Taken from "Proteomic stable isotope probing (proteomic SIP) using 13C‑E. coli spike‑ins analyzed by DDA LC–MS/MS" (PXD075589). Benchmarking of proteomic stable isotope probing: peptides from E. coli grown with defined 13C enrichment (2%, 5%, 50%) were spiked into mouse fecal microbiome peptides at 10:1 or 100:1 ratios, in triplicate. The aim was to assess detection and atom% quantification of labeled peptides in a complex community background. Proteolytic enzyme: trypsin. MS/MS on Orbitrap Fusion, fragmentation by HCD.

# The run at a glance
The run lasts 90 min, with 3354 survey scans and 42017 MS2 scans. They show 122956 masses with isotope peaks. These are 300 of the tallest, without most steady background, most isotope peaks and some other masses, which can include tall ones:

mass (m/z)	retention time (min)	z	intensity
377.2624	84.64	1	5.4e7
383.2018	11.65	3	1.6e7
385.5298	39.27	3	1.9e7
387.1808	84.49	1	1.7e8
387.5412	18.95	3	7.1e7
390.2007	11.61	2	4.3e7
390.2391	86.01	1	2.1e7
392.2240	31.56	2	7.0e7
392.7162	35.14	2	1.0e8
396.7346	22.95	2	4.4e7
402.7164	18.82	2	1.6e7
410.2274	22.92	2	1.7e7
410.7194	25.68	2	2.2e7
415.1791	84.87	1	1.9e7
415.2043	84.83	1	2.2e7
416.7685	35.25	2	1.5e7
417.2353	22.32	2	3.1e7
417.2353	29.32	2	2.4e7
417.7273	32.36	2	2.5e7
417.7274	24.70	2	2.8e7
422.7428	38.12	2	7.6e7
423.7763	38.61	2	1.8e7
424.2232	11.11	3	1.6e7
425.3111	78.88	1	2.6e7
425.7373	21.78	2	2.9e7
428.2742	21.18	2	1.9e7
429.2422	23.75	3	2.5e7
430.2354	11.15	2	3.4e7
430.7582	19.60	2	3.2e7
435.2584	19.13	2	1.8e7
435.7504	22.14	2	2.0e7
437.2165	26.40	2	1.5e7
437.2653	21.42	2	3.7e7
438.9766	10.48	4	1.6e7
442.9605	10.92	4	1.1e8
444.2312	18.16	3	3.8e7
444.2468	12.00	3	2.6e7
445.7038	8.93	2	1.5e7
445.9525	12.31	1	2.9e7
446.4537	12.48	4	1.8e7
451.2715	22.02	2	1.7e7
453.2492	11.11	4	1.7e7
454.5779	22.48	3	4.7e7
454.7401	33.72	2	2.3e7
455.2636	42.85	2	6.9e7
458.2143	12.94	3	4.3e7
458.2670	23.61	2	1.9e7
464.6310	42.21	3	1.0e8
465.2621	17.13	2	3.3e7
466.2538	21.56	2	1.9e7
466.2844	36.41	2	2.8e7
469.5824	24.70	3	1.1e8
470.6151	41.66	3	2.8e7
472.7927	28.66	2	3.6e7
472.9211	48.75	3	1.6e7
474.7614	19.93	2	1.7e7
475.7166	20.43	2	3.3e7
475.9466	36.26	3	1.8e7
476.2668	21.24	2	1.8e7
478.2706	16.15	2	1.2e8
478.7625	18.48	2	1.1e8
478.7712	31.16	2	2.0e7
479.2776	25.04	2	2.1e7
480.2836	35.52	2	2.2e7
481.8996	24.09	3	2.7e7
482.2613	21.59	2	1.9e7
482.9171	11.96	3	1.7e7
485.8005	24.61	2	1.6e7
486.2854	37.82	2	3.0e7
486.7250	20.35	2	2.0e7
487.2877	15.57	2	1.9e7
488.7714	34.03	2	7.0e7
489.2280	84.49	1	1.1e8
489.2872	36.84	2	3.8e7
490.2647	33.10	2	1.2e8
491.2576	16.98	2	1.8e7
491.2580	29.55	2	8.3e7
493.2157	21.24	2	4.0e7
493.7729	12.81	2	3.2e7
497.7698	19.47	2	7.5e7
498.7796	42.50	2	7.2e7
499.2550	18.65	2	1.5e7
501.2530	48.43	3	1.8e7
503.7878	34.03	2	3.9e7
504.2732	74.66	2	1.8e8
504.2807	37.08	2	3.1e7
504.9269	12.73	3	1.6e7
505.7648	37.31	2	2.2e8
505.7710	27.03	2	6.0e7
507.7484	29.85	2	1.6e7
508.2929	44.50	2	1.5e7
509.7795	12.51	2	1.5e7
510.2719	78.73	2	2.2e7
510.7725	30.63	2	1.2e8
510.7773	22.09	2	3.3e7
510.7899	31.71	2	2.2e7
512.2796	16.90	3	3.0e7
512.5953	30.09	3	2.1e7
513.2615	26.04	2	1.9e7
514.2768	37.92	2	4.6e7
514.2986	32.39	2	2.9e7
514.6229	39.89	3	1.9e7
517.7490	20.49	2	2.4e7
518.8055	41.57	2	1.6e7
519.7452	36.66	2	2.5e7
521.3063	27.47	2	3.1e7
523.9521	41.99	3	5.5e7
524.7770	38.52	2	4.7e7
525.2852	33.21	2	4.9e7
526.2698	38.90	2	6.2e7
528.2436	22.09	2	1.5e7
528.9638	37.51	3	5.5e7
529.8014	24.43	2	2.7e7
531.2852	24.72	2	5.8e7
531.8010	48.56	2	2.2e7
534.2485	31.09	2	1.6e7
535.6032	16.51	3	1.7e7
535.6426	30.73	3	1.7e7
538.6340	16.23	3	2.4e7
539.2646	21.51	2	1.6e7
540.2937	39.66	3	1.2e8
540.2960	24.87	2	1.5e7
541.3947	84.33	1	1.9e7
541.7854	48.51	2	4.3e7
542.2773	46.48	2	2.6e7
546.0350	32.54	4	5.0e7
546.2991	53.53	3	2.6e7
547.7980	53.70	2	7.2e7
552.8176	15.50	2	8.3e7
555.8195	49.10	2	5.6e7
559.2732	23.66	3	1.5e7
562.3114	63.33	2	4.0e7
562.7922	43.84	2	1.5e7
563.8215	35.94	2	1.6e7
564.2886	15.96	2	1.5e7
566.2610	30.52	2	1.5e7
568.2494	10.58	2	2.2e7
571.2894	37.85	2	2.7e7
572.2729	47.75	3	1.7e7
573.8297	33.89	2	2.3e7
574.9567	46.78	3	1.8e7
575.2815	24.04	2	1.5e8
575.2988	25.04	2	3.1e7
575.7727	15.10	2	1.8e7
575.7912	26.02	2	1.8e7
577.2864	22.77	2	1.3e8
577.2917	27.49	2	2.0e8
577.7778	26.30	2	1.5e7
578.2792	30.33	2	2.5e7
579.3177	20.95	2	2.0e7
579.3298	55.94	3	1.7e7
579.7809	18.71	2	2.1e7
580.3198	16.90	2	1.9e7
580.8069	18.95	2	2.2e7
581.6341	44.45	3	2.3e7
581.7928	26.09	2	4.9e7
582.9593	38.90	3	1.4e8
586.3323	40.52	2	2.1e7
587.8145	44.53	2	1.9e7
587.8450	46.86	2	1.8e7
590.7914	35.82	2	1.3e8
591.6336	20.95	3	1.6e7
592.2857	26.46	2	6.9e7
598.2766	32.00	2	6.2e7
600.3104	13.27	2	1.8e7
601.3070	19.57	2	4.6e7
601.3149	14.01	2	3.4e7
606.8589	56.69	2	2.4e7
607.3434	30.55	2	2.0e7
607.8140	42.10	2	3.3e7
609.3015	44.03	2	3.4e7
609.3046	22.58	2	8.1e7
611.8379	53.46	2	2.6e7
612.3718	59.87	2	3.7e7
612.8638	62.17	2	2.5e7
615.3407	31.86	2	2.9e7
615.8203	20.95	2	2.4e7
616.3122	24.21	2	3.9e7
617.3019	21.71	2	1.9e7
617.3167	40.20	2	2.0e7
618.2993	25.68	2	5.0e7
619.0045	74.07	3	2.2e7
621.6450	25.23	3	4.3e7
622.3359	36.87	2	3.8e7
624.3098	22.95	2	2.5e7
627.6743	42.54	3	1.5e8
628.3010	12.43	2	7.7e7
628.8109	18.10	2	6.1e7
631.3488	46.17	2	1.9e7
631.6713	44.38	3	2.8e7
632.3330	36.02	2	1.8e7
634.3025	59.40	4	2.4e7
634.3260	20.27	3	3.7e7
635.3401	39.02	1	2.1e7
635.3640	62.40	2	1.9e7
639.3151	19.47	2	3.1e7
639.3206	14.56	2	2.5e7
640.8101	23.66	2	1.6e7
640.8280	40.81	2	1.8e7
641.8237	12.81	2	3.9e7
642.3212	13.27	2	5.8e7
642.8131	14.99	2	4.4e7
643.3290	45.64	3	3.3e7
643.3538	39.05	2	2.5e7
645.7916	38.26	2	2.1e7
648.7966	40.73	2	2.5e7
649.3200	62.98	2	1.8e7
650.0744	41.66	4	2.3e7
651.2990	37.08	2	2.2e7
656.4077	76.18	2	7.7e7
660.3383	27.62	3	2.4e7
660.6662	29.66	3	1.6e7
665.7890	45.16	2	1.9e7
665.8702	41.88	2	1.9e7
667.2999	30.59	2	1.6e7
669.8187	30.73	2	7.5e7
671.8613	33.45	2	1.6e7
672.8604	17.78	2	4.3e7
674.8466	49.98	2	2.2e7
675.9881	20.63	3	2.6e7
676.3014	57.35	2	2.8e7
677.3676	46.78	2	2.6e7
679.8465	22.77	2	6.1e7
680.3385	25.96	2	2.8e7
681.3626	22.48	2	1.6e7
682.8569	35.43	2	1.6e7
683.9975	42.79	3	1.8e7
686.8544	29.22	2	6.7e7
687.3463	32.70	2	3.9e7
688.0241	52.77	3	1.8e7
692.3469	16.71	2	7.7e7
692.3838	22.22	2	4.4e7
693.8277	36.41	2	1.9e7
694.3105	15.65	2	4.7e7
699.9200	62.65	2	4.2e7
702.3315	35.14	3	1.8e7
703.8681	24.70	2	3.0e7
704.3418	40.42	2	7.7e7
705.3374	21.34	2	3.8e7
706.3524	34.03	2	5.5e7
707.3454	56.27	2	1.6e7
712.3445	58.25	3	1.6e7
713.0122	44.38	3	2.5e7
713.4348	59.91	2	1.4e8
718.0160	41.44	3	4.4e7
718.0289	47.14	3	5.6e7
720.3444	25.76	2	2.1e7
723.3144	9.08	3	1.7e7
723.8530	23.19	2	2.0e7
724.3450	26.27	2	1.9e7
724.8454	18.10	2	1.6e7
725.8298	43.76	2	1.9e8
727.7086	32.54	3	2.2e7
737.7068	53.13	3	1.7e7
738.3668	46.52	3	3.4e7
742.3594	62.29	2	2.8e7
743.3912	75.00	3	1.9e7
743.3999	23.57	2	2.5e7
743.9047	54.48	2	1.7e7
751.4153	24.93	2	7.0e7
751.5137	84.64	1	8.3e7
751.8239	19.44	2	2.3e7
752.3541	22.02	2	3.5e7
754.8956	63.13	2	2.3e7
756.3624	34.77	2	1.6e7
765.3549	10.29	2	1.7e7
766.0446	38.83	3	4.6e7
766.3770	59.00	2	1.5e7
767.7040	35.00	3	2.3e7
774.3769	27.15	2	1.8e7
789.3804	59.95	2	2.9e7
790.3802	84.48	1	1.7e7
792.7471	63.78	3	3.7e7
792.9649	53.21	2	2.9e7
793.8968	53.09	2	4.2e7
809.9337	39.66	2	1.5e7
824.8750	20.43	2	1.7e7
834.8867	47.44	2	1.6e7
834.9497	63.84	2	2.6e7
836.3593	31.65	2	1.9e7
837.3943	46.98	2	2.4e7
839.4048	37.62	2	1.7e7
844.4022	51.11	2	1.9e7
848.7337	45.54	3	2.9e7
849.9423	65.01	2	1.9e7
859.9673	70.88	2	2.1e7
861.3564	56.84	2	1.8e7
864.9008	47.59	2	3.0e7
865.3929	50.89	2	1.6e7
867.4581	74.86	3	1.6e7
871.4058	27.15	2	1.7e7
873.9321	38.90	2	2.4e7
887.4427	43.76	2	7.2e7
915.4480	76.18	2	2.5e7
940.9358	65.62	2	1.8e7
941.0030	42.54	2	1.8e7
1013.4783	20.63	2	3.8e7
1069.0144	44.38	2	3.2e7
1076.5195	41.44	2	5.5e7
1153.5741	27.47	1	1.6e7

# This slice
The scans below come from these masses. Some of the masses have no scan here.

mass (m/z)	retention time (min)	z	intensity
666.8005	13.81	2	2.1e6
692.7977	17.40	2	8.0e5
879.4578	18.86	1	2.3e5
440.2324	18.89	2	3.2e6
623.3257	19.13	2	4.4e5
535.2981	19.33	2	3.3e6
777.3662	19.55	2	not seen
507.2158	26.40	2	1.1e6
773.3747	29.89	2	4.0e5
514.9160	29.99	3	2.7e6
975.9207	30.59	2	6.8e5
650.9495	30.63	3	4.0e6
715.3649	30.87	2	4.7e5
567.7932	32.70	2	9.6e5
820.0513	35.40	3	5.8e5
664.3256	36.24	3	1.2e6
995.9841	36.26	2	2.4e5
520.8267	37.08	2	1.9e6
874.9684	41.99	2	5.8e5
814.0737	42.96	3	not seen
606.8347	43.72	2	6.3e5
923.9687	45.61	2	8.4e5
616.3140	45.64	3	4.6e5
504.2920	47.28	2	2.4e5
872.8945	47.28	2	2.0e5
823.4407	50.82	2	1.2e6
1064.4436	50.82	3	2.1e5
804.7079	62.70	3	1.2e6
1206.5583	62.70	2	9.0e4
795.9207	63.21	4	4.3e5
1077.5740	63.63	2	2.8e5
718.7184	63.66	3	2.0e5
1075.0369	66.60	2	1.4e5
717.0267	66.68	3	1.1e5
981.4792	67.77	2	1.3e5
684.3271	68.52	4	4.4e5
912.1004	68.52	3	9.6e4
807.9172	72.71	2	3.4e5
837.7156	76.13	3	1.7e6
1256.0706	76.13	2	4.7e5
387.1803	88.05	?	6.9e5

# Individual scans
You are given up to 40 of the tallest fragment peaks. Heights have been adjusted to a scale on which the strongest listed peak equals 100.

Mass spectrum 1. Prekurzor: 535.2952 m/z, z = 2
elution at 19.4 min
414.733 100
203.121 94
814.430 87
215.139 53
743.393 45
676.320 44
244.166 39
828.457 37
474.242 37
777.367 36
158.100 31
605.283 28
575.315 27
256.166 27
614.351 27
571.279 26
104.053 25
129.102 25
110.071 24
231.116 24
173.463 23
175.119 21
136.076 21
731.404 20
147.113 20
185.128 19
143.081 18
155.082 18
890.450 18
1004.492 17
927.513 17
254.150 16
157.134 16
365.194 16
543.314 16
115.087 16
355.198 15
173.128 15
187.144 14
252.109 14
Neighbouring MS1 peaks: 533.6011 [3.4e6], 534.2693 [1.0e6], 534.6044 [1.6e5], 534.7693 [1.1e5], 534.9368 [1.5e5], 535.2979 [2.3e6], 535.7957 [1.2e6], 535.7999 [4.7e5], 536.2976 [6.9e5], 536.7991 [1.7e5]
Best match: AAIAEAGIEPK (90%)
Assignments: a_2 115.087 | y_1-H2O 129.102 | b_2 143.081 | y_1 147.113 | y_2 244.166 | b_3 256.166 | y_3-H2O 355.198 | y_5 543.314 | y_6 614.351 | y_7 743.393 | y_8 814.430 | y_9 927.513

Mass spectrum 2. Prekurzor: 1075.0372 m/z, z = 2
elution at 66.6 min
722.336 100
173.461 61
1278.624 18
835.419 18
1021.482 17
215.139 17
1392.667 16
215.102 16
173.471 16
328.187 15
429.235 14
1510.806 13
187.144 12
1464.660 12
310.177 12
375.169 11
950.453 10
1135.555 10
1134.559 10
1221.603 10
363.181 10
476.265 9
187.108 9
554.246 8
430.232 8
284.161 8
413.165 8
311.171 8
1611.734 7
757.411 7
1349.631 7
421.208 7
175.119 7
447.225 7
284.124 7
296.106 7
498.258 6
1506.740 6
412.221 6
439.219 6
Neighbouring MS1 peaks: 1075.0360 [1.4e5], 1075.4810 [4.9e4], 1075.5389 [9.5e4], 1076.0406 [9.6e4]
Best match: DVITSQLNGSLADIPADEYK (99%)
Assignments: a_2 187.108 | internal IT-CO 187.144 | b_2 215.102 | internal IT 215.139 | internal PAD 284.124 | y_2 310.177 | b_3 328.187 | internal PADE 413.165 | y_3-H2O 421.208 | b_4 429.235 | internal ITSQ 430.232 | y_3 439.219 | b_5-H2O 498.258 | y_4 554.246 | y_6 722.336 | b_7 757.411 | y_7 835.419 | y_8 950.453 | y_9 1021.482 | y_10 1134.559 | y_10+i 1135.555 | y_11 1221.603 | y_12 1278.624 | y_13 1392.667

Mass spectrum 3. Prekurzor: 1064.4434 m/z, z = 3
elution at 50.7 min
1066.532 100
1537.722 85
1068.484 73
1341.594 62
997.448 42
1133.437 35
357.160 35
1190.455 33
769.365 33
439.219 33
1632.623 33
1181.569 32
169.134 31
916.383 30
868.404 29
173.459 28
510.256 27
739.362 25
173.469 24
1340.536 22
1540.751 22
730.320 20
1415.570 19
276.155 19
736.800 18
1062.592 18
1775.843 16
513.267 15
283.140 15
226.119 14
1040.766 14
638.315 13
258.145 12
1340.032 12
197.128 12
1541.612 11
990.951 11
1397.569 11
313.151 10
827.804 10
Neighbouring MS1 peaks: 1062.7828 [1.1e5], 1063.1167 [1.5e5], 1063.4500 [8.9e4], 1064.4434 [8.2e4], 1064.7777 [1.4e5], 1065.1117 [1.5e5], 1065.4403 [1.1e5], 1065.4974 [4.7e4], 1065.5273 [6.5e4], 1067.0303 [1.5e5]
Best match: no reliable match

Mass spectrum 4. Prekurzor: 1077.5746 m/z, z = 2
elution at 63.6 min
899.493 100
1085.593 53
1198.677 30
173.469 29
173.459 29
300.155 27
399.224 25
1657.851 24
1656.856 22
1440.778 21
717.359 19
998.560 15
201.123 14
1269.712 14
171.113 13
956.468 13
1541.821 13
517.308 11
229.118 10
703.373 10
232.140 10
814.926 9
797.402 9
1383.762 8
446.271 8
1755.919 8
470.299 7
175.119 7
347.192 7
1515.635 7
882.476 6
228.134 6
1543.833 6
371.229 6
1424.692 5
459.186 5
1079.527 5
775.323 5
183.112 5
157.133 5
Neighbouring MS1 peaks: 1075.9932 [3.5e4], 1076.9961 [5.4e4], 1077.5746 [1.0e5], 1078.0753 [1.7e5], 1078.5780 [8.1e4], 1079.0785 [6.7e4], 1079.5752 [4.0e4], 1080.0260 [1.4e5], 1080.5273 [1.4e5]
Best match: GLEVVDTGNAISVPVGEATLGR (99%)
Assignments: b_2 171.113 | y_1 175.119 | internal IS-H2O 183.112 | internal IS 201.123 | internal EV 229.118 | y_2 232.140 | b_3 300.155 | a_4 371.229 | b_4 399.224 | y_4 446.271 | y_5 517.308 | y_7 703.373 | y_9 899.493 | b_10 956.468 | y_10 998.560 | y_11 1085.593 | y_12 1198.677 | y_13 1269.712 | y_14 1383.762 | y_15 1440.778 | y_16 1541.821 | y_17 1656.856 | y_17+i 1657.851 | y_18 1755.919

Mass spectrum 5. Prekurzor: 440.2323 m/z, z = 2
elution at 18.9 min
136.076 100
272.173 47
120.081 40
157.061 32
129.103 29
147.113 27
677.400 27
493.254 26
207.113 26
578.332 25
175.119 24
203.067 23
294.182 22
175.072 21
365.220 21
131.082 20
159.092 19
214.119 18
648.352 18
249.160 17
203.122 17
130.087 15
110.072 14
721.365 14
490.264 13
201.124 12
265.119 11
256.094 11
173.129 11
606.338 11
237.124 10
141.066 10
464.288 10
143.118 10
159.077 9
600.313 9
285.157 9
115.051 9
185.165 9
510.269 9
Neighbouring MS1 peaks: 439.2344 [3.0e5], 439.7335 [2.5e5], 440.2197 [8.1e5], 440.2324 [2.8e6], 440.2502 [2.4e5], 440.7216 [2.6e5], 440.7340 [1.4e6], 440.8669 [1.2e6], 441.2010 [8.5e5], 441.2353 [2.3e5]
Best match: SDVNVAFK (99%)
Assignments: Imm-F 120.081 | y_1-H2O 129.103 | y_1-NH3 130.087 | y_1 147.113 | a_2 175.072 | b_2 203.067 | internal NVA 285.157 | y_2 294.182 | y_3 365.220 | y_4 464.288 | y_5 578.332 | y_6 677.400

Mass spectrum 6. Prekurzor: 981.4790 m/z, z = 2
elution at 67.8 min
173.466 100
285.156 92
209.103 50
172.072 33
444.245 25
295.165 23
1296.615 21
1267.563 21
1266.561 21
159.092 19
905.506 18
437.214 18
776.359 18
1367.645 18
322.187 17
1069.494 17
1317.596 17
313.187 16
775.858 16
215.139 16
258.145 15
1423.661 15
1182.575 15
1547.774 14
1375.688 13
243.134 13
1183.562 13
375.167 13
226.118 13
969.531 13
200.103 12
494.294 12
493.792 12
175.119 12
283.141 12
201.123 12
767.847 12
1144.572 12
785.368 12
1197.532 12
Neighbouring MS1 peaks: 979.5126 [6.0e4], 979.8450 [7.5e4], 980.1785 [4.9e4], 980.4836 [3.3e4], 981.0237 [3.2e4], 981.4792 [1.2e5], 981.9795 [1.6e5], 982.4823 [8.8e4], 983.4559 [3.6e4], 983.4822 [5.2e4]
Best match: NGIYSPHWNLNANSVIY (90%)
Assignments: Imm-W 159.092 | b_2 172.072 | b_3 285.156 | y_2 295.165 | b_14-H2O²⁺ 775.858 | b_14-NH3²⁺ 776.359 | b_9 1069.494 | b_10 1182.575 | b_11 1296.615 | b_12 1367.645

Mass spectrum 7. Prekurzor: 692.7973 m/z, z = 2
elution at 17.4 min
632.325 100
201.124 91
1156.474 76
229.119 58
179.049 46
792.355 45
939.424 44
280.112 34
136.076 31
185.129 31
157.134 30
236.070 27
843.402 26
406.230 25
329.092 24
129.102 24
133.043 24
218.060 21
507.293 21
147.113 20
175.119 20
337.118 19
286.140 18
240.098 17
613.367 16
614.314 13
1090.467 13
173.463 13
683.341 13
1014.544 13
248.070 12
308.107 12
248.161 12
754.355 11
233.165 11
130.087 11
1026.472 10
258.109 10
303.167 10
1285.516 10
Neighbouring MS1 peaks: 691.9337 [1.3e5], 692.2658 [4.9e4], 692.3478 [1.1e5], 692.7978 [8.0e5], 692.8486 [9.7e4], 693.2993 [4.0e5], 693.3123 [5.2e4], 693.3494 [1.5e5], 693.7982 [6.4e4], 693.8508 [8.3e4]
Best match: VEGC[Carbamidomethyl]FC[Carbamidomethyl]PEGTTK (99%)
Assignments: y_1-H2O 129.102 | y_1-NH3 130.087 | Imm-C(cam) 133.043 | y_1 147.113 | a_2 201.124 | internal GC[Carbamidomethyl] 218.060 | b_2 229.119 | y_2 248.161 | internal C[Carbamidomethyl]F-CO 280.112 | b_3 286.140 | internal C[Carbamidomethyl]F 308.107 | y_4 406.230 | y_6-H2O 614.314 | y_6 632.325 | y_7 792.355 | y_8 939.424 | y_10 1156.474 | y_11 1285.516

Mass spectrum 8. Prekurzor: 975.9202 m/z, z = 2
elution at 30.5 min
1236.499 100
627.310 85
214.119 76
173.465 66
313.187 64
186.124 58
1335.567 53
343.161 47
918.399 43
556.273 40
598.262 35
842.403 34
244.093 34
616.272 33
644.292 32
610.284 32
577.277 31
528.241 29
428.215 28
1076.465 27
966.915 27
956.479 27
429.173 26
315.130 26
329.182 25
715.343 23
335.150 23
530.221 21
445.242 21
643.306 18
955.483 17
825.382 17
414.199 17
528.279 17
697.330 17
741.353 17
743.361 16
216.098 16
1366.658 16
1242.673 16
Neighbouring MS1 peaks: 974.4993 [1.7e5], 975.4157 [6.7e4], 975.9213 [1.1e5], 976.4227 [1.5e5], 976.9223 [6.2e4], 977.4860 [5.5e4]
Best match: ETFTHVC[Carbamidomethyl]SAPEDIEC[Carbamidomethyl]R (90%)
Assignments: y_2 335.150 | y_9-NH3²⁺ 530.221 | y_4 577.277 | b_5-H2O 598.262 | b_5 616.272 | b_6-H2O 697.330 | b_6 715.343 | y_7 918.399 | prec-H2O²⁺ 966.915 | y_9 1076.465 | y_10 1236.499 | y_11 1335.567

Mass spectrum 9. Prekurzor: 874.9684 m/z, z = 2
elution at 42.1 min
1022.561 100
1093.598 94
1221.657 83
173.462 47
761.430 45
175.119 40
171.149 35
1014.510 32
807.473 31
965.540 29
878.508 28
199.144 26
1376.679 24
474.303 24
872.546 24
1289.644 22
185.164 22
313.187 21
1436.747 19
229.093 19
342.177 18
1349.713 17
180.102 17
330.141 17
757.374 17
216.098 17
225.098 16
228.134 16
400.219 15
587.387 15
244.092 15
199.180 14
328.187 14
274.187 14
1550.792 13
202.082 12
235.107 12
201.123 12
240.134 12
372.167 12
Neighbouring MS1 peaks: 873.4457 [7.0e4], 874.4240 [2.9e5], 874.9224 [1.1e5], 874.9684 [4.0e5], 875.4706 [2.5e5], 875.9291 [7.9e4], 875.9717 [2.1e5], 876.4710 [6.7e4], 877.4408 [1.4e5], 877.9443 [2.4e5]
Best match: VVNSQQAGSAGYLSIVR (99%)
Assignments: a_2 171.149 | y_1 175.119 | b_2 199.144 | internal LS 201.123 | internal NS 202.082 | internal SQ 216.098 | y_2 274.187 | b_3 313.187 | internal NSQ 330.141 | b_4 400.219 | y_4 474.303 | y_5 587.387 | y_7 807.473 | y_8 878.508 | y_9 965.540 | y_10 1022.561 | y_11 1093.598 | y_12 1221.657 | y_13 1349.713 | y_14 1436.747 | y_15 1550.792

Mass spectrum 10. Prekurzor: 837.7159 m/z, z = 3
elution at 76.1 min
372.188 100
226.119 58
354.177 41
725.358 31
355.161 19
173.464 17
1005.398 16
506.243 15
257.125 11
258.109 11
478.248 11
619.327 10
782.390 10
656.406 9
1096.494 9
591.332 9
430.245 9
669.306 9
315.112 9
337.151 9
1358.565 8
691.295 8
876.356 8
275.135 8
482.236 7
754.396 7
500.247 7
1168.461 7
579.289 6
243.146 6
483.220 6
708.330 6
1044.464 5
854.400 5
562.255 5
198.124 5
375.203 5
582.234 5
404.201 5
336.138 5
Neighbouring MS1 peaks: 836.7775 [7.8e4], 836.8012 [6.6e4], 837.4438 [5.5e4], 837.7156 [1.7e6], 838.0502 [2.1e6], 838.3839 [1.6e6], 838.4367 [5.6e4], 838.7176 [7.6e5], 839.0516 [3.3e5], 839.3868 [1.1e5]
Best match: GIFGMIYPGC[Carbamidomethyl]PSTFEEPQQPQQ (90%)
Assignments: internal PQ-CO 198.124 | internal PQ 226.119 | y_2-H2O 257.125 | y_2-NH3 258.109 | y_2 275.135 | internal PGC[Carbamidomethyl] 315.112 | internal FGM 336.138 | y_3-H2O 354.177 | y_3-NH3 355.161 | y_3 372.188 | b_4 375.203 | a_5 478.248 | y_4-H2O 482.236 | y_4-NH3 483.220 | y_4 500.247 | b_5 506.243 | internal PSTFE 562.255 | internal PQQPQ 579.289 | a_6 591.332 | b_6 619.327 | internal PSTFEE 691.295 | y_6-NH3 708.330 | y_6 725.358 | a_7 754.396 | b_7 782.390 | y_7 854.400 | b_10 1096.494

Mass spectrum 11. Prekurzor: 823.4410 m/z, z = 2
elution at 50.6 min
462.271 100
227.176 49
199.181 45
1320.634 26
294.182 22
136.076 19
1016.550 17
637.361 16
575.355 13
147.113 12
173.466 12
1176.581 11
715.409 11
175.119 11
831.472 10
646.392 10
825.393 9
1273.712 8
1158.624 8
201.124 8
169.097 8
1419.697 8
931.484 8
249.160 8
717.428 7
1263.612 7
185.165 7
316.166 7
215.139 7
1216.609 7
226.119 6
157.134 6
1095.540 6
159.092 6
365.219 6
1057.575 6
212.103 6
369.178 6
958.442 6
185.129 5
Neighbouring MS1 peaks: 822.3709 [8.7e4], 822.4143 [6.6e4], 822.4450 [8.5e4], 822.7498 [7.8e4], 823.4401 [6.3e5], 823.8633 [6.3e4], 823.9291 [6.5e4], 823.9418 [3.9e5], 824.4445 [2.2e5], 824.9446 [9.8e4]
Best match: LLVGSC[Carbamidomethyl]GQNAALPAFK (99%)
Assignments: y_1 147.113 | internal AL-CO 157.134 | internal PA 169.097 | internal AL 185.129 | a_2 199.181 | b_2 227.176 | y_2 294.182 | internal PAF 316.166 | y_3 365.219 | y_4 462.271 | y_5 575.355 | y_6 646.392 | y_7 717.428 | y_8 831.472 | y_10 1016.550 | y_11 1176.581 | y_12 1263.612 | y_13 1320.634 | y_14 1419.697

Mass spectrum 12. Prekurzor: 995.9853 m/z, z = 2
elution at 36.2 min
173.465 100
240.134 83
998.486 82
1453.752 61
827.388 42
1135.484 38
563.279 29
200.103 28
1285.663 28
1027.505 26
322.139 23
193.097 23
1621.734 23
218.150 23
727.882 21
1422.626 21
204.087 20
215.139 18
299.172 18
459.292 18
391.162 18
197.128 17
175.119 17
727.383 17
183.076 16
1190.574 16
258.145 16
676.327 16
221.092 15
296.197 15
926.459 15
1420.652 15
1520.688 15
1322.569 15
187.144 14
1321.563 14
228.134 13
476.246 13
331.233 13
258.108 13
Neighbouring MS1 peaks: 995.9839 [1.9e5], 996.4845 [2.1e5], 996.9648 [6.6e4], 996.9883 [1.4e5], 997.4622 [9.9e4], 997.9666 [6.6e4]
Best match: GYTSEPAPDKEELDQLAK (90%)
Assignments: a_2 193.097 | y_2 218.150 | b_2 221.092 | b_3 322.139 | y_3 331.233 | b_4-H2O 391.162 | y_4 459.292 | y_13²⁺ 727.383 | y_13²⁺+i 727.882 | y_11 1285.663 | y_13 1453.752

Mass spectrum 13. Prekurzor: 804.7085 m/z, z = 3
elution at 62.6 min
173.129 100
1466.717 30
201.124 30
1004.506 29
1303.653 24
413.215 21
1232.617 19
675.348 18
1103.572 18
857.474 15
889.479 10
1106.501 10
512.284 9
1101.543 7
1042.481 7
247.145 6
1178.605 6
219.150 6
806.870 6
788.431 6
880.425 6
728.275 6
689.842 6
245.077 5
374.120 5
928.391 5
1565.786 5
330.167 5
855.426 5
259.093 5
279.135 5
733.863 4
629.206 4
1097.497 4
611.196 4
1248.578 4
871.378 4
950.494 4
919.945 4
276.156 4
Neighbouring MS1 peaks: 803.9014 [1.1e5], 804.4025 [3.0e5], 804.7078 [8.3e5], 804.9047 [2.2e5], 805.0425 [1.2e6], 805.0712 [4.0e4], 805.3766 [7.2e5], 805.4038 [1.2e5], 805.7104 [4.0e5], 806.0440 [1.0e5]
Best match: TVEDEEGSVYAEVDTIYVHEK (99%)
Assignments: a_2 173.129 | b_2 201.124 | internal ED 245.077 | internal EE 259.093 | y_2 276.156 | b_3 330.167 | internal EDE 374.120 | y_3 413.215 | y_4 512.284 | y_5 675.348 | y_12²⁺ 733.863 | y_6 788.431 | y_15²⁺ 855.426 | y_7 889.479 | y_16²⁺ 919.945 | b_9-H2O 928.391 | y_8 1004.506 | y_19-H2O²⁺ 1097.497 | y_9 1103.572 | y_19²⁺ 1106.501 | y_10 1232.617 | y_11 1303.653 | y_12 1466.717 | y_13 1565.786

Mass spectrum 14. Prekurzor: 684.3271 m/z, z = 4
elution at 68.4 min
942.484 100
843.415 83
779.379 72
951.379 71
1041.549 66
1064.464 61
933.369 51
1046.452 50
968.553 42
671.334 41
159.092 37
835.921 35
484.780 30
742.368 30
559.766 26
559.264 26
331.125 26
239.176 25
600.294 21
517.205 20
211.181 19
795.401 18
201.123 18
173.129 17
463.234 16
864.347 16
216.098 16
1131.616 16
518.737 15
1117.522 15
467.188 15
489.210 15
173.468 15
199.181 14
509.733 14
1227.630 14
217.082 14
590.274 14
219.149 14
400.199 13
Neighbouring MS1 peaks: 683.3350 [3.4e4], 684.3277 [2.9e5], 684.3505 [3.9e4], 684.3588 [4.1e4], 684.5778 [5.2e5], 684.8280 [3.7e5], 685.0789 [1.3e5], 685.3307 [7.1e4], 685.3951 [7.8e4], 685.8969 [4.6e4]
Best match: TGFHFC[Carbamidomethyl]GGSLISENWVVTAAHC[Carbamidomethyl]GVK (99%)
Assignments: Imm-W 159.092 | internal SL-CO 173.129 | internal SL 201.123 | internal SE 217.082 | internal SEN 331.125 | internal NWV 400.199 | y_4 463.234 | b_9-H2O²⁺ 467.188 | internal SENW 517.205 | b_5 590.274 | y_5 600.294 | y_6 671.334 | y_7 742.368 | y_14²⁺ 779.379 | y_15²⁺ 835.921 | y_8 843.415 | b_8 864.347 | b_9-H2O 933.369 | y_9 942.484 | b_9 951.379 | y_10 1041.549 | b_10-H2O 1046.452 | b_10 1064.464 | y_11 1227.630

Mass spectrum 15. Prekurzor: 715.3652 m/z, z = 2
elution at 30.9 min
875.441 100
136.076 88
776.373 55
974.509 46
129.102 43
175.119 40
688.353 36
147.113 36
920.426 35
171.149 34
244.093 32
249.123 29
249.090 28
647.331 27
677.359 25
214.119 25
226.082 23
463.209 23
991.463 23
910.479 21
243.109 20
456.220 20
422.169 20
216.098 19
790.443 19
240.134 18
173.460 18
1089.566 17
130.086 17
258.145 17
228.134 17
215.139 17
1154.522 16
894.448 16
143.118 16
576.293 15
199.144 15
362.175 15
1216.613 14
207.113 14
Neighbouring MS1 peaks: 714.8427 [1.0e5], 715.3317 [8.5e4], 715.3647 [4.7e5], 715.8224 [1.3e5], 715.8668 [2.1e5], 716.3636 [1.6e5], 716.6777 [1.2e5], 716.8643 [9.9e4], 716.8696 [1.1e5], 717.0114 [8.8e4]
Best match: VNNQVVEAIC[Carbamidomethyl]QR (99%)
Assignments: y_1 175.119 | b_2 214.119 | b_4 456.220 | y_3 463.209 | y_4 576.293 | y_5 647.331 | y_6 776.373 | y_7 875.441 | y_8 974.509 | y_10 1216.613

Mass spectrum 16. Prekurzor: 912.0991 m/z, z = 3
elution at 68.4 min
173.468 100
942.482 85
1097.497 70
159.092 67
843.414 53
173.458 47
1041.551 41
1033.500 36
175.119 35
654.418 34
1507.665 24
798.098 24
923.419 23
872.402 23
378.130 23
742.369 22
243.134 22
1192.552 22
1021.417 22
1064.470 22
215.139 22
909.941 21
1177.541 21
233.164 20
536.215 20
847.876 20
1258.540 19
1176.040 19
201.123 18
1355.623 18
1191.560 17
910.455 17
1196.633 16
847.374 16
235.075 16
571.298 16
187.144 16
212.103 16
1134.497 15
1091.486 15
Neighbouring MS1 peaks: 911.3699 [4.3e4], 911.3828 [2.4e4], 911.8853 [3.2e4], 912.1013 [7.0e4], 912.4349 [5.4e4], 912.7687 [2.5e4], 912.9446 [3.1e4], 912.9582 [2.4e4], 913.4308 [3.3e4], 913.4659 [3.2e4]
Same neutral mass as scan 14, in a different charge state and at about the same time. Recurring here: that scan's b_10, y_7, y_8, y_9 and y_10.
Best match: TGFHFC[Carbamidomethyl]GGSLISENWVVTAAHC[Carbamidomethyl]GVK (90%)
Assignments: Imm-W 159.092 | y_7 742.369 | y_8 843.414 | b_15²⁺ 847.374 | b_15²⁺+i 847.876 | y_9 942.482 | y_10 1041.551 | b_10 1064.470 | b_11 1177.541 | b_14 1507.665

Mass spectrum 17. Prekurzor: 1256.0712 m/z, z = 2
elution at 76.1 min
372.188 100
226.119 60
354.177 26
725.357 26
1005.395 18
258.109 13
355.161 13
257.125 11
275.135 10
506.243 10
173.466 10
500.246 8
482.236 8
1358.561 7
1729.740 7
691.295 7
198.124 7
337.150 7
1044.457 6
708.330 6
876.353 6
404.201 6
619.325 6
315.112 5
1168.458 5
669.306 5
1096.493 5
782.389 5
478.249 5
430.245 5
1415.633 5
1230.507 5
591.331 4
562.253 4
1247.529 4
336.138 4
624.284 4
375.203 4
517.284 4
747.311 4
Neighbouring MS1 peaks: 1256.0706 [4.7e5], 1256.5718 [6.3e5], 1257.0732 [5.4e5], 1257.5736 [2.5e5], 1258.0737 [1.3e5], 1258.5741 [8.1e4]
Same neutral mass as scan 10, at another charge and at about the same time. Shared peaks include scan 10's b_5, b_6, b_7, b_10, y_2, y_3, y_4 and y_6.
Best match: GIFGMIYPGC[Carbamidomethyl]PSTFEEPQQPQQ (90%)
Assignments: internal PQ-CO 198.124 | internal PQ 226.119 | y_2-H2O 257.125 | y_2-NH3 258.109 | y_2 275.135 | internal PGC[Carbamidomethyl] 315.112 | internal FGM 336.138 | y_3-H2O 354.177 | y_3-NH3 355.161 | y_3 372.188 | b_4 375.203 | a_5 478.249 | y_4-H2O 482.236 | y_4 500.246 | b_5 506.243 | internal PSTFE 562.253 | a_6 591.331 | b_6 619.325 | internal PSTFEE 691.295 | y_6-NH3 708.330 | y_6 725.357 | b_7 782.389 | b_10 1096.493 | y_12 1415.633 | y_15 1729.740

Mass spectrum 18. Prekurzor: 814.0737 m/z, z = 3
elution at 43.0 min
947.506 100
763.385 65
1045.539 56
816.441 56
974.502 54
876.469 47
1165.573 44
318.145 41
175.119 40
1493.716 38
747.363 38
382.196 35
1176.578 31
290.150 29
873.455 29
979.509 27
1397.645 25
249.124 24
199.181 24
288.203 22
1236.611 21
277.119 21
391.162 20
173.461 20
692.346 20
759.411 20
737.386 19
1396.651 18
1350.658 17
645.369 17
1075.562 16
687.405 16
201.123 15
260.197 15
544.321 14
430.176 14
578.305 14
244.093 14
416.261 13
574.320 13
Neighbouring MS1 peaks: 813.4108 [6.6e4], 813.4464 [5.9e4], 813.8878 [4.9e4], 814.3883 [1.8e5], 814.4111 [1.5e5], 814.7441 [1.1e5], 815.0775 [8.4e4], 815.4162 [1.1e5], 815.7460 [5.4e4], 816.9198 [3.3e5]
Best match: HNINVNAIAPGYMATNNTQQLR (99%)
Assignments: y_1 175.119 | y_2 288.203 | internal PGY 318.145 | b_7²⁺ 382.196 | y_3 416.261 | y_4 544.321 | b_5 578.305 | y_5 645.369 | b_6 692.346 | y_13²⁺ 747.363 | y_6 759.411 | b_7 763.385 | y_7 873.455 | b_8 876.469 | b_9 947.506 | y_8 974.502 | y_9 1045.539 | y_10 1176.578 | y_13 1493.716

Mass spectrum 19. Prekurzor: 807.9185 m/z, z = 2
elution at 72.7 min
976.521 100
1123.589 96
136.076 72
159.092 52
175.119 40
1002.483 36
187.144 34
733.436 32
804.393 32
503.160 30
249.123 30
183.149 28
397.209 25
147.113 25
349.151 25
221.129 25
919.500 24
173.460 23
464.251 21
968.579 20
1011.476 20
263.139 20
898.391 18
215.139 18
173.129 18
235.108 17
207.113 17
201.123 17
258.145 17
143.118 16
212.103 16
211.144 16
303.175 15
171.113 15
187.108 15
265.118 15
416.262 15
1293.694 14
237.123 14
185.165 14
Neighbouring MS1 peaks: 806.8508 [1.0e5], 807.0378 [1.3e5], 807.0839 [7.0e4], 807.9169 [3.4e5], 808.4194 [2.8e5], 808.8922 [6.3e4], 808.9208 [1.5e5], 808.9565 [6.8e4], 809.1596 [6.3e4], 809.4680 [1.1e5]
Best match: FSSGLFGGEGFILQR (99%)
Assignments: y_1 175.119 | a_2 207.113 | b_2 235.108 | internal SGL 258.145 | y_2 303.175 | y_3 416.262 | y_6 733.436 | y_8 919.500 | y_9 976.521 | y_10 1123.589 | y_12 1293.694

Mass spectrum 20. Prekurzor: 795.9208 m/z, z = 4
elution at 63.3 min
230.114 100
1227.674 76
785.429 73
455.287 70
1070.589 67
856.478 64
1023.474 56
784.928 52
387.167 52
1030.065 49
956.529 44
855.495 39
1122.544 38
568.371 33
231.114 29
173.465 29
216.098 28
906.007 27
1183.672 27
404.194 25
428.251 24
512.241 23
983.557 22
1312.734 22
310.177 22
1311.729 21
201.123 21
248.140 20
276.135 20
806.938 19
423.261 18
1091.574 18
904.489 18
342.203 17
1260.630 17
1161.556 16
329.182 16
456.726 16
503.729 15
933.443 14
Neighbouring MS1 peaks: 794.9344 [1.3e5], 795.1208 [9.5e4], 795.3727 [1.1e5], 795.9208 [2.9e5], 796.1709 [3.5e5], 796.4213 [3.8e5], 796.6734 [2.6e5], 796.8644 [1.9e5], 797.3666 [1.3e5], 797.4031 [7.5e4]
Best match: no peptide assigned

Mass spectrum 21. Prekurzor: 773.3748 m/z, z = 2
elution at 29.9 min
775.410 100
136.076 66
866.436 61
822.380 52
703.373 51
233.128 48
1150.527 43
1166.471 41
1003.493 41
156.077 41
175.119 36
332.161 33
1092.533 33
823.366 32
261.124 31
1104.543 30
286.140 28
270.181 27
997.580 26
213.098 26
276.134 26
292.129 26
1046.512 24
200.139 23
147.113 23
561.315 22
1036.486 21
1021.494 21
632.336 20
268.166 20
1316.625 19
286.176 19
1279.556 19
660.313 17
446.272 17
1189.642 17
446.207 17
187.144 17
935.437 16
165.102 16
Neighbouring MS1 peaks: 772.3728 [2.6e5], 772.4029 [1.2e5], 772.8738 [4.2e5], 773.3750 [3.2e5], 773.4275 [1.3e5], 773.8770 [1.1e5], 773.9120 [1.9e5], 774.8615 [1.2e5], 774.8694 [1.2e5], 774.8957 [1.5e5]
Best match: AGYFTHYAGEGTIR picked at isotope +3 (99%)
Assignments: Imm-Y 136.076 | y_1 175.119 | b_3 292.129 | y_4 446.272 | y_6 632.336 | y_7 703.373 | y_8 866.436 | y_9 1003.493 | y_10 1104.543

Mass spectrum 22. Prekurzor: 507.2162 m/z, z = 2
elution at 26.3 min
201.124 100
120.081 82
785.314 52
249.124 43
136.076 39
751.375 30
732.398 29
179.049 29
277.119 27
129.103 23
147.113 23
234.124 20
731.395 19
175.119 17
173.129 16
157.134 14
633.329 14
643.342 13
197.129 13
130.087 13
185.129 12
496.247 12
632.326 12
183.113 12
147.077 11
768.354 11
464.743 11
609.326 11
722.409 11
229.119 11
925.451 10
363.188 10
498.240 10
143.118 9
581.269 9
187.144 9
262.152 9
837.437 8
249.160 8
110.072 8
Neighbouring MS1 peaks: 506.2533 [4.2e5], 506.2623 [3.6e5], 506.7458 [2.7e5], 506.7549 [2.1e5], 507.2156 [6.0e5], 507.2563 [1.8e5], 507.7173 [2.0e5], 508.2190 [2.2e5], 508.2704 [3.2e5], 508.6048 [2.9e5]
Best match: DLGDDYGMK (90%)
Assignments: y_1-H2O 129.103 | y_1-NH3 130.087 | Imm-Y 136.076 | y_1 147.113 | a_2 201.124 | b_2 229.119 | y_4 498.240 | y_7 785.314

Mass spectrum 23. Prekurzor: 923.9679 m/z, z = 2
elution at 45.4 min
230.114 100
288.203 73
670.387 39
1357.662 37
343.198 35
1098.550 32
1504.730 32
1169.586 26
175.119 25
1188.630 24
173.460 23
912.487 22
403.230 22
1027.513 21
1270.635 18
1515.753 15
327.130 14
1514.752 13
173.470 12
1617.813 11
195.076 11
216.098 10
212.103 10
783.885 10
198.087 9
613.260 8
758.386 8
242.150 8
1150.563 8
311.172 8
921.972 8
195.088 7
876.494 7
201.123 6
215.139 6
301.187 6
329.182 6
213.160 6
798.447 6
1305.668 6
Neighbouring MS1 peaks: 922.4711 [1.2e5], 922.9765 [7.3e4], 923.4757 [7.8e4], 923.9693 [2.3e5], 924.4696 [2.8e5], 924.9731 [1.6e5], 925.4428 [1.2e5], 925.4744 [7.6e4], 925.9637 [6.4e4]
Best match: TQIFSTAADNQPAVDIR (99%)
Assignments: y_1 175.119 | b_2-H2O 212.103 | b_2 230.114 | internal QI 242.150 | y_2 288.203 | b_3 343.198 | y_3 403.230 | y_6 670.387 | y_7 798.447 | y_8 912.487 | y_9 1027.513 | y_10 1098.550 | y_11 1169.586 | y_12 1270.635 | y_13 1357.662 | y_14 1504.730 | y_15 1617.813

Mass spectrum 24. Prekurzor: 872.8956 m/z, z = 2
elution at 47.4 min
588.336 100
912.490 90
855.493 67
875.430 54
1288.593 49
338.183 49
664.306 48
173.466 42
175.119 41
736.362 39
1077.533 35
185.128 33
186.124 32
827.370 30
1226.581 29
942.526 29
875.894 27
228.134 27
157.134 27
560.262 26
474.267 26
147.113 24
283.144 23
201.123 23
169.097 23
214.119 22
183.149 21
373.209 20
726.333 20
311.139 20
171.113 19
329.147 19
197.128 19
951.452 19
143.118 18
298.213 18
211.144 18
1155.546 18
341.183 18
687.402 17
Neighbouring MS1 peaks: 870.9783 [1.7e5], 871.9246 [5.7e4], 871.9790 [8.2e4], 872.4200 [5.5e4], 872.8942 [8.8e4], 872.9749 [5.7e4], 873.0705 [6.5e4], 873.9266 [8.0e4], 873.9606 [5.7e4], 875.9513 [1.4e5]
Best match: FYGPEEAEIAYNEGR (60%); alternatively something unlisted (40%)
Assignments: y_1 175.119 | a_2 283.144 | b_2 311.139 | y_8 951.452

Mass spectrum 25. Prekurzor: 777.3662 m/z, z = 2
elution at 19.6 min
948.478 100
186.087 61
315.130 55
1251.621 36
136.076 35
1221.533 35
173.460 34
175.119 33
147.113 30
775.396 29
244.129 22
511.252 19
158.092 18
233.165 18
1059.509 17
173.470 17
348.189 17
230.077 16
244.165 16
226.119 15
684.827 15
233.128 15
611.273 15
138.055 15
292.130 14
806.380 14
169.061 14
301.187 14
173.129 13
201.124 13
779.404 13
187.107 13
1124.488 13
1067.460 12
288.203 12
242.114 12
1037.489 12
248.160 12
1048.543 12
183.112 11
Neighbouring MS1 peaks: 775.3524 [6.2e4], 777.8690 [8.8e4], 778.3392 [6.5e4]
Best match: NAEYQPGSPVYSNK (90%)
Assignments: Imm-Y 136.076 | y_1 147.113 | a_2 158.092 | b_2-NH3 169.061 | b_2 186.087 | internal QP 226.119 | internal PGS 242.114 | y_2-NH3 244.129 | internal YQ 292.130 | b_3 315.130 | y_3 348.189 | y_4 511.252 | y_12²⁺ 684.827 | y_9 948.478 | y_10-NH3 1059.509

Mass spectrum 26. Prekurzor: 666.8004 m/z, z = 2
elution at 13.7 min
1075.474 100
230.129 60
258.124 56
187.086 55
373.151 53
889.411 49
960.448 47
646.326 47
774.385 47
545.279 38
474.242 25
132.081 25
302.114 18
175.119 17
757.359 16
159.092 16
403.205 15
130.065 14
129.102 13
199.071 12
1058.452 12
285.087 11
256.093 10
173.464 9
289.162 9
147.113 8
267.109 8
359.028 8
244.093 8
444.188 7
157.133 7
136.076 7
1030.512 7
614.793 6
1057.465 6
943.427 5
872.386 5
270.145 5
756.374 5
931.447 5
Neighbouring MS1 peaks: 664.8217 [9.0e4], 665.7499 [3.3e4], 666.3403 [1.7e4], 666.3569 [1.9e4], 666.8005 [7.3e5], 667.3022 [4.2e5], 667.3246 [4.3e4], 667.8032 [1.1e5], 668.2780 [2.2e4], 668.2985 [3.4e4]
Best match: AWDADQTAANNR (99%)
Assignments: Imm-W 159.092 | y_1 175.119 | a_2 230.129 | internal DQ 244.093 | b_2 258.124 | y_2 289.162 | internal WD 302.114 | b_3 373.151 | y_3 403.205 | b_4 444.188 | y_4 474.242 | y_5 545.279 | y_6 646.326 | y_7-H2O 756.374 | y_7-NH3 757.359 | y_7 774.385 | y_8-NH3 872.386 | y_8 889.411 | y_9-NH3 943.427 | y_9 960.448 | y_10-H2O 1057.465 | y_10-NH3 1058.452 | y_10 1075.474

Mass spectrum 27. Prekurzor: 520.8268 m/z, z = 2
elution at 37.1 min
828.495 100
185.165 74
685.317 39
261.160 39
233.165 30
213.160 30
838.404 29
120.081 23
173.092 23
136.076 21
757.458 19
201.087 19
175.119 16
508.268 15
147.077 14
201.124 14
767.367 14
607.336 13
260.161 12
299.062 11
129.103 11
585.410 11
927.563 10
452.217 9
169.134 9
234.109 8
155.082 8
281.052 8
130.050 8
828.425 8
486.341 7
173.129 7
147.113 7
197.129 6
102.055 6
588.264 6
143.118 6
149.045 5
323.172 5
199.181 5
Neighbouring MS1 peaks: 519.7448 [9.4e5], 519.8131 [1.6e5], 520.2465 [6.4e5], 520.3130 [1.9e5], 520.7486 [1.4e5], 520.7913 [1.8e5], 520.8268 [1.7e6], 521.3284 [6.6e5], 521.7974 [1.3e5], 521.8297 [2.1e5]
Best match: IVAGDVVVIR (99%)
Assignments: y_1 175.119 | a_2 185.165 | b_2 213.160 | y_4 486.341 | y_5 585.410 | y_7 757.458 | y_8 828.495 | y_9 927.563
Likely interfering peptide: AEAC[Carbamidomethyl]VFWR (2+), giving b_2 201.087 | y_3 508.268 | y_4 607.336 | y_5 767.367 | y_6 838.404

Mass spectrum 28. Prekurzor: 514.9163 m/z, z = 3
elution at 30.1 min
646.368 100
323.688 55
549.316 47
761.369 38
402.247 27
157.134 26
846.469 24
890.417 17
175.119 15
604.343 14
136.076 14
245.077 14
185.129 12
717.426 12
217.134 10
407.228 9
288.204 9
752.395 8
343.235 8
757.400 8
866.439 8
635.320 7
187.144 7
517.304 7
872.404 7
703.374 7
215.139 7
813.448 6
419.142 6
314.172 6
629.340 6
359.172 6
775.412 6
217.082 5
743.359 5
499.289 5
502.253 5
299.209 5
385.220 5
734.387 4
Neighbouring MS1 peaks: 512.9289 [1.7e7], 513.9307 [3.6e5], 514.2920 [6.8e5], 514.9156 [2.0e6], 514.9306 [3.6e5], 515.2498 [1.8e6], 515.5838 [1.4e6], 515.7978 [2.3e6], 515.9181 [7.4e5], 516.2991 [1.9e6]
Best match: AGYFTHYAGEGTIR (90%)
Assignments: Imm-Y 136.076 | y_1 175.119 | y_2 288.204 | y_9²⁺ 502.253 | y_7 703.374 | y_8 866.439

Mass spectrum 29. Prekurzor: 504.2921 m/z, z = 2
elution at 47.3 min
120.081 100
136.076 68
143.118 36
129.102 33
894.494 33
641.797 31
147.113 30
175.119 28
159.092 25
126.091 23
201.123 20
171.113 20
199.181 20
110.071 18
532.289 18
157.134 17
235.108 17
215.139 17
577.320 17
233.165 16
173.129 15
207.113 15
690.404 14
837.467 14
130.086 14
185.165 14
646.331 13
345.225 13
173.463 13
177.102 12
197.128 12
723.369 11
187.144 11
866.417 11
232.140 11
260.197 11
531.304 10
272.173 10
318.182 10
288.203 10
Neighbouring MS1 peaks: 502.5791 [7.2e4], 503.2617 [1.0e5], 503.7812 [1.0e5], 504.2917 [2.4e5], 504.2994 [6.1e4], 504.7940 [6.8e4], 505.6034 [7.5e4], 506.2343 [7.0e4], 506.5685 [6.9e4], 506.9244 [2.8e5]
Best match: unassigned

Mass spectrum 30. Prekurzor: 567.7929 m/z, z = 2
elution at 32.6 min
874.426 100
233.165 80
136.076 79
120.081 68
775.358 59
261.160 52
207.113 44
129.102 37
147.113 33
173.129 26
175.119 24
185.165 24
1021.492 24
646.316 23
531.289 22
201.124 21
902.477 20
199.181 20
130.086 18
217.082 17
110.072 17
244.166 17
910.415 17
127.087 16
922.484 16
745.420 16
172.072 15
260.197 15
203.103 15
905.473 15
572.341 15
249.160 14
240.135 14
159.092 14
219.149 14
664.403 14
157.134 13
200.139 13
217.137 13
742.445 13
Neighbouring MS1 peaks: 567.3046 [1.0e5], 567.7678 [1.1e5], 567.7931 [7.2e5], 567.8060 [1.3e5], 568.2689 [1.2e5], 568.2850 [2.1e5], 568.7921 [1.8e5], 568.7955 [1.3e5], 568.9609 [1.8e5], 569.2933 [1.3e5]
Best match: LFVEDGEGIR (99%)
Assignments: Imm-F 120.081 | y_1 175.119 | a_2 233.165 | b_2 261.160 | y_5 531.289 | y_6 646.316 | y_7 775.358 | y_8 874.426 | y_9 1021.492

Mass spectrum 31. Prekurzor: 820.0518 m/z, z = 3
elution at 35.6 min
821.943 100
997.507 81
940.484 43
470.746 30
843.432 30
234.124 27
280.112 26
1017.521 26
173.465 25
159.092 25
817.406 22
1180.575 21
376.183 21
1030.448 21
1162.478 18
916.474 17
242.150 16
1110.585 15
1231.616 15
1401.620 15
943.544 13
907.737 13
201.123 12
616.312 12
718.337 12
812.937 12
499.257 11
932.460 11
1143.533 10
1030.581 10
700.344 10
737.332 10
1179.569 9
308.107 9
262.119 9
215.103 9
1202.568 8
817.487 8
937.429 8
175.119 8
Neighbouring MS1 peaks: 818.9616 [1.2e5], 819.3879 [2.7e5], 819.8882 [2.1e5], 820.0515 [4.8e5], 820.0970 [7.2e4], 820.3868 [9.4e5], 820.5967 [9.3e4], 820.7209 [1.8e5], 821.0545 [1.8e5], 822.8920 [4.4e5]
Best match: NFQN[Deamidated]GKDQNDWIGPPNNNGVTK (65%); alternatively NFQNGKDQN[Deamidated]DWIGPPNNNGVTK (15%); alternatively NFQNGKDQ[Deamidated]NDWIGPPNNNGVTK (5%); alternatively something unlisted (15%)
Assignments, taking the likeliest candidate: Imm-W 159.092 | a_2 234.124 | b_2 262.119 | y_9²⁺ 470.746 | y_10²⁺ 499.257 | y_8 843.432 | y_9 940.484 | y_10 997.507 | y_11 1110.585 | b_10 1162.478

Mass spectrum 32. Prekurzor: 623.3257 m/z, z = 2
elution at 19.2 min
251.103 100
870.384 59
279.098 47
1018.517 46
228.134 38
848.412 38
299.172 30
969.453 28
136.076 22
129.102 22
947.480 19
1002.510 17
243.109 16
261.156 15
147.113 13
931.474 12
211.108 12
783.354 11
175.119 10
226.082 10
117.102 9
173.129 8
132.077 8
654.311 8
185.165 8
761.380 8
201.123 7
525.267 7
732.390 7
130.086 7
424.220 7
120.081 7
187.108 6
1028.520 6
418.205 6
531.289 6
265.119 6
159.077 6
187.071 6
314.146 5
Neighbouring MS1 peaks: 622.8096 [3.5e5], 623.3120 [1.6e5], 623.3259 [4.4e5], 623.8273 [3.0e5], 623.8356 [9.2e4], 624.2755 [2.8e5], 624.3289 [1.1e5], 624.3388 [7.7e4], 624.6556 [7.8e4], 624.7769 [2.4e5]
Best match: VQAVSTELGGER (99%)
Assignments: y_1 175.119 | b_2-NH3 211.108 | b_2 228.134 | b_3 299.172 | y_4 418.205 | y_5 531.289 | y_7 761.380 | y_8 848.412 | y_9 947.480 | y_10 1018.517

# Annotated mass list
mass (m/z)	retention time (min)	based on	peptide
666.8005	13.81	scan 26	AWDADQTAANNR
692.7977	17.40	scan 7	VEGC[Carbamidomethyl]FC[Carbamidomethyl]PEGTTK
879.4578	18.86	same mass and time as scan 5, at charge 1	SDVNVAFK
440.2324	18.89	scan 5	SDVNVAFK
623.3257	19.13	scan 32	VQAVSTELGGER
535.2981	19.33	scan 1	AAIAEAGIEPK
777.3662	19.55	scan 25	NAEYQPGSPVYSNK
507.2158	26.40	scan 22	DLGDDYGMK
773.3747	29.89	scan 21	AGYFTHYAGEGTIR picked at isotope +3
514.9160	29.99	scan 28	AGYFTHYAGEGTIR
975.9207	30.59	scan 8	ETFTHVC[Carbamidomethyl]SAPEDIEC[Carbamidomethyl]R
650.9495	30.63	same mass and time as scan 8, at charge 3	ETFTHVC[Carbamidomethyl]SAPEDIEC[Carbamidomethyl]R
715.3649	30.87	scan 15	VNNQVVEAIC[Carbamidomethyl]QR
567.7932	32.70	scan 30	LFVEDGEGIR
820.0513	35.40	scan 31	NFQN[Deamidated]GKDQNDWIGPPNNNGVTK (site uncertain)
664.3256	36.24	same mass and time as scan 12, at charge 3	GYTSEPAPDKEELDQLAK
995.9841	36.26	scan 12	GYTSEPAPDKEELDQLAK
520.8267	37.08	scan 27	IVAGDVVVIR
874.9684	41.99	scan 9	VVNSQQAGSAGYLSIVR
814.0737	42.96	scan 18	HNINVNAIAPGYMATNNTQQLR
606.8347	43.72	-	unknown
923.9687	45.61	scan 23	TQIFSTAADNQPAVDIR
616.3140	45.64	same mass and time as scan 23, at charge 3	TQIFSTAADNQPAVDIR
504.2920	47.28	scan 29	unknown
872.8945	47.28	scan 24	FYGPEEAEIAYNEGR (uncertain)
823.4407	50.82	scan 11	LLVGSC[Carbamidomethyl]GQNAALPAFK
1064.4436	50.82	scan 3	unknown
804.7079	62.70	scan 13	TVEDEEGSVYAEVDTIYVHEK
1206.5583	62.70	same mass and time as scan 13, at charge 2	TVEDEEGSVYAEVDTIYVHEK
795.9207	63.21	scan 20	unknown
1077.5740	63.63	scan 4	GLEVVDTGNAISVPVGEATLGR
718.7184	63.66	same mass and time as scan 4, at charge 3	GLEVVDTGNAISVPVGEATLGR
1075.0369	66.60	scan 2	DVITSQLNGSLADIPADEYK
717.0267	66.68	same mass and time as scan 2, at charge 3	DVITSQLNGSLADIPADEYK
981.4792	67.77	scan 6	NGIYSPHWNLNANSVIY
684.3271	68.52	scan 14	TGFHFC[Carbamidomethyl]GGSLISENWVVTAAHC[Carbamidomethyl]GVK
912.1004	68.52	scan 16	TGFHFC[Carbamidomethyl]GGSLISENWVVTAAHC[Carbamidomethyl]GVK
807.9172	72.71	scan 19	FSSGLFGGEGFILQR
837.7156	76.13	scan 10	GIFGMIYPGC[Carbamidomethyl]PSTFEEPQQPQQ
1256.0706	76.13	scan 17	GIFGMIYPGC[Carbamidomethyl]PSTFEEPQQPQQ
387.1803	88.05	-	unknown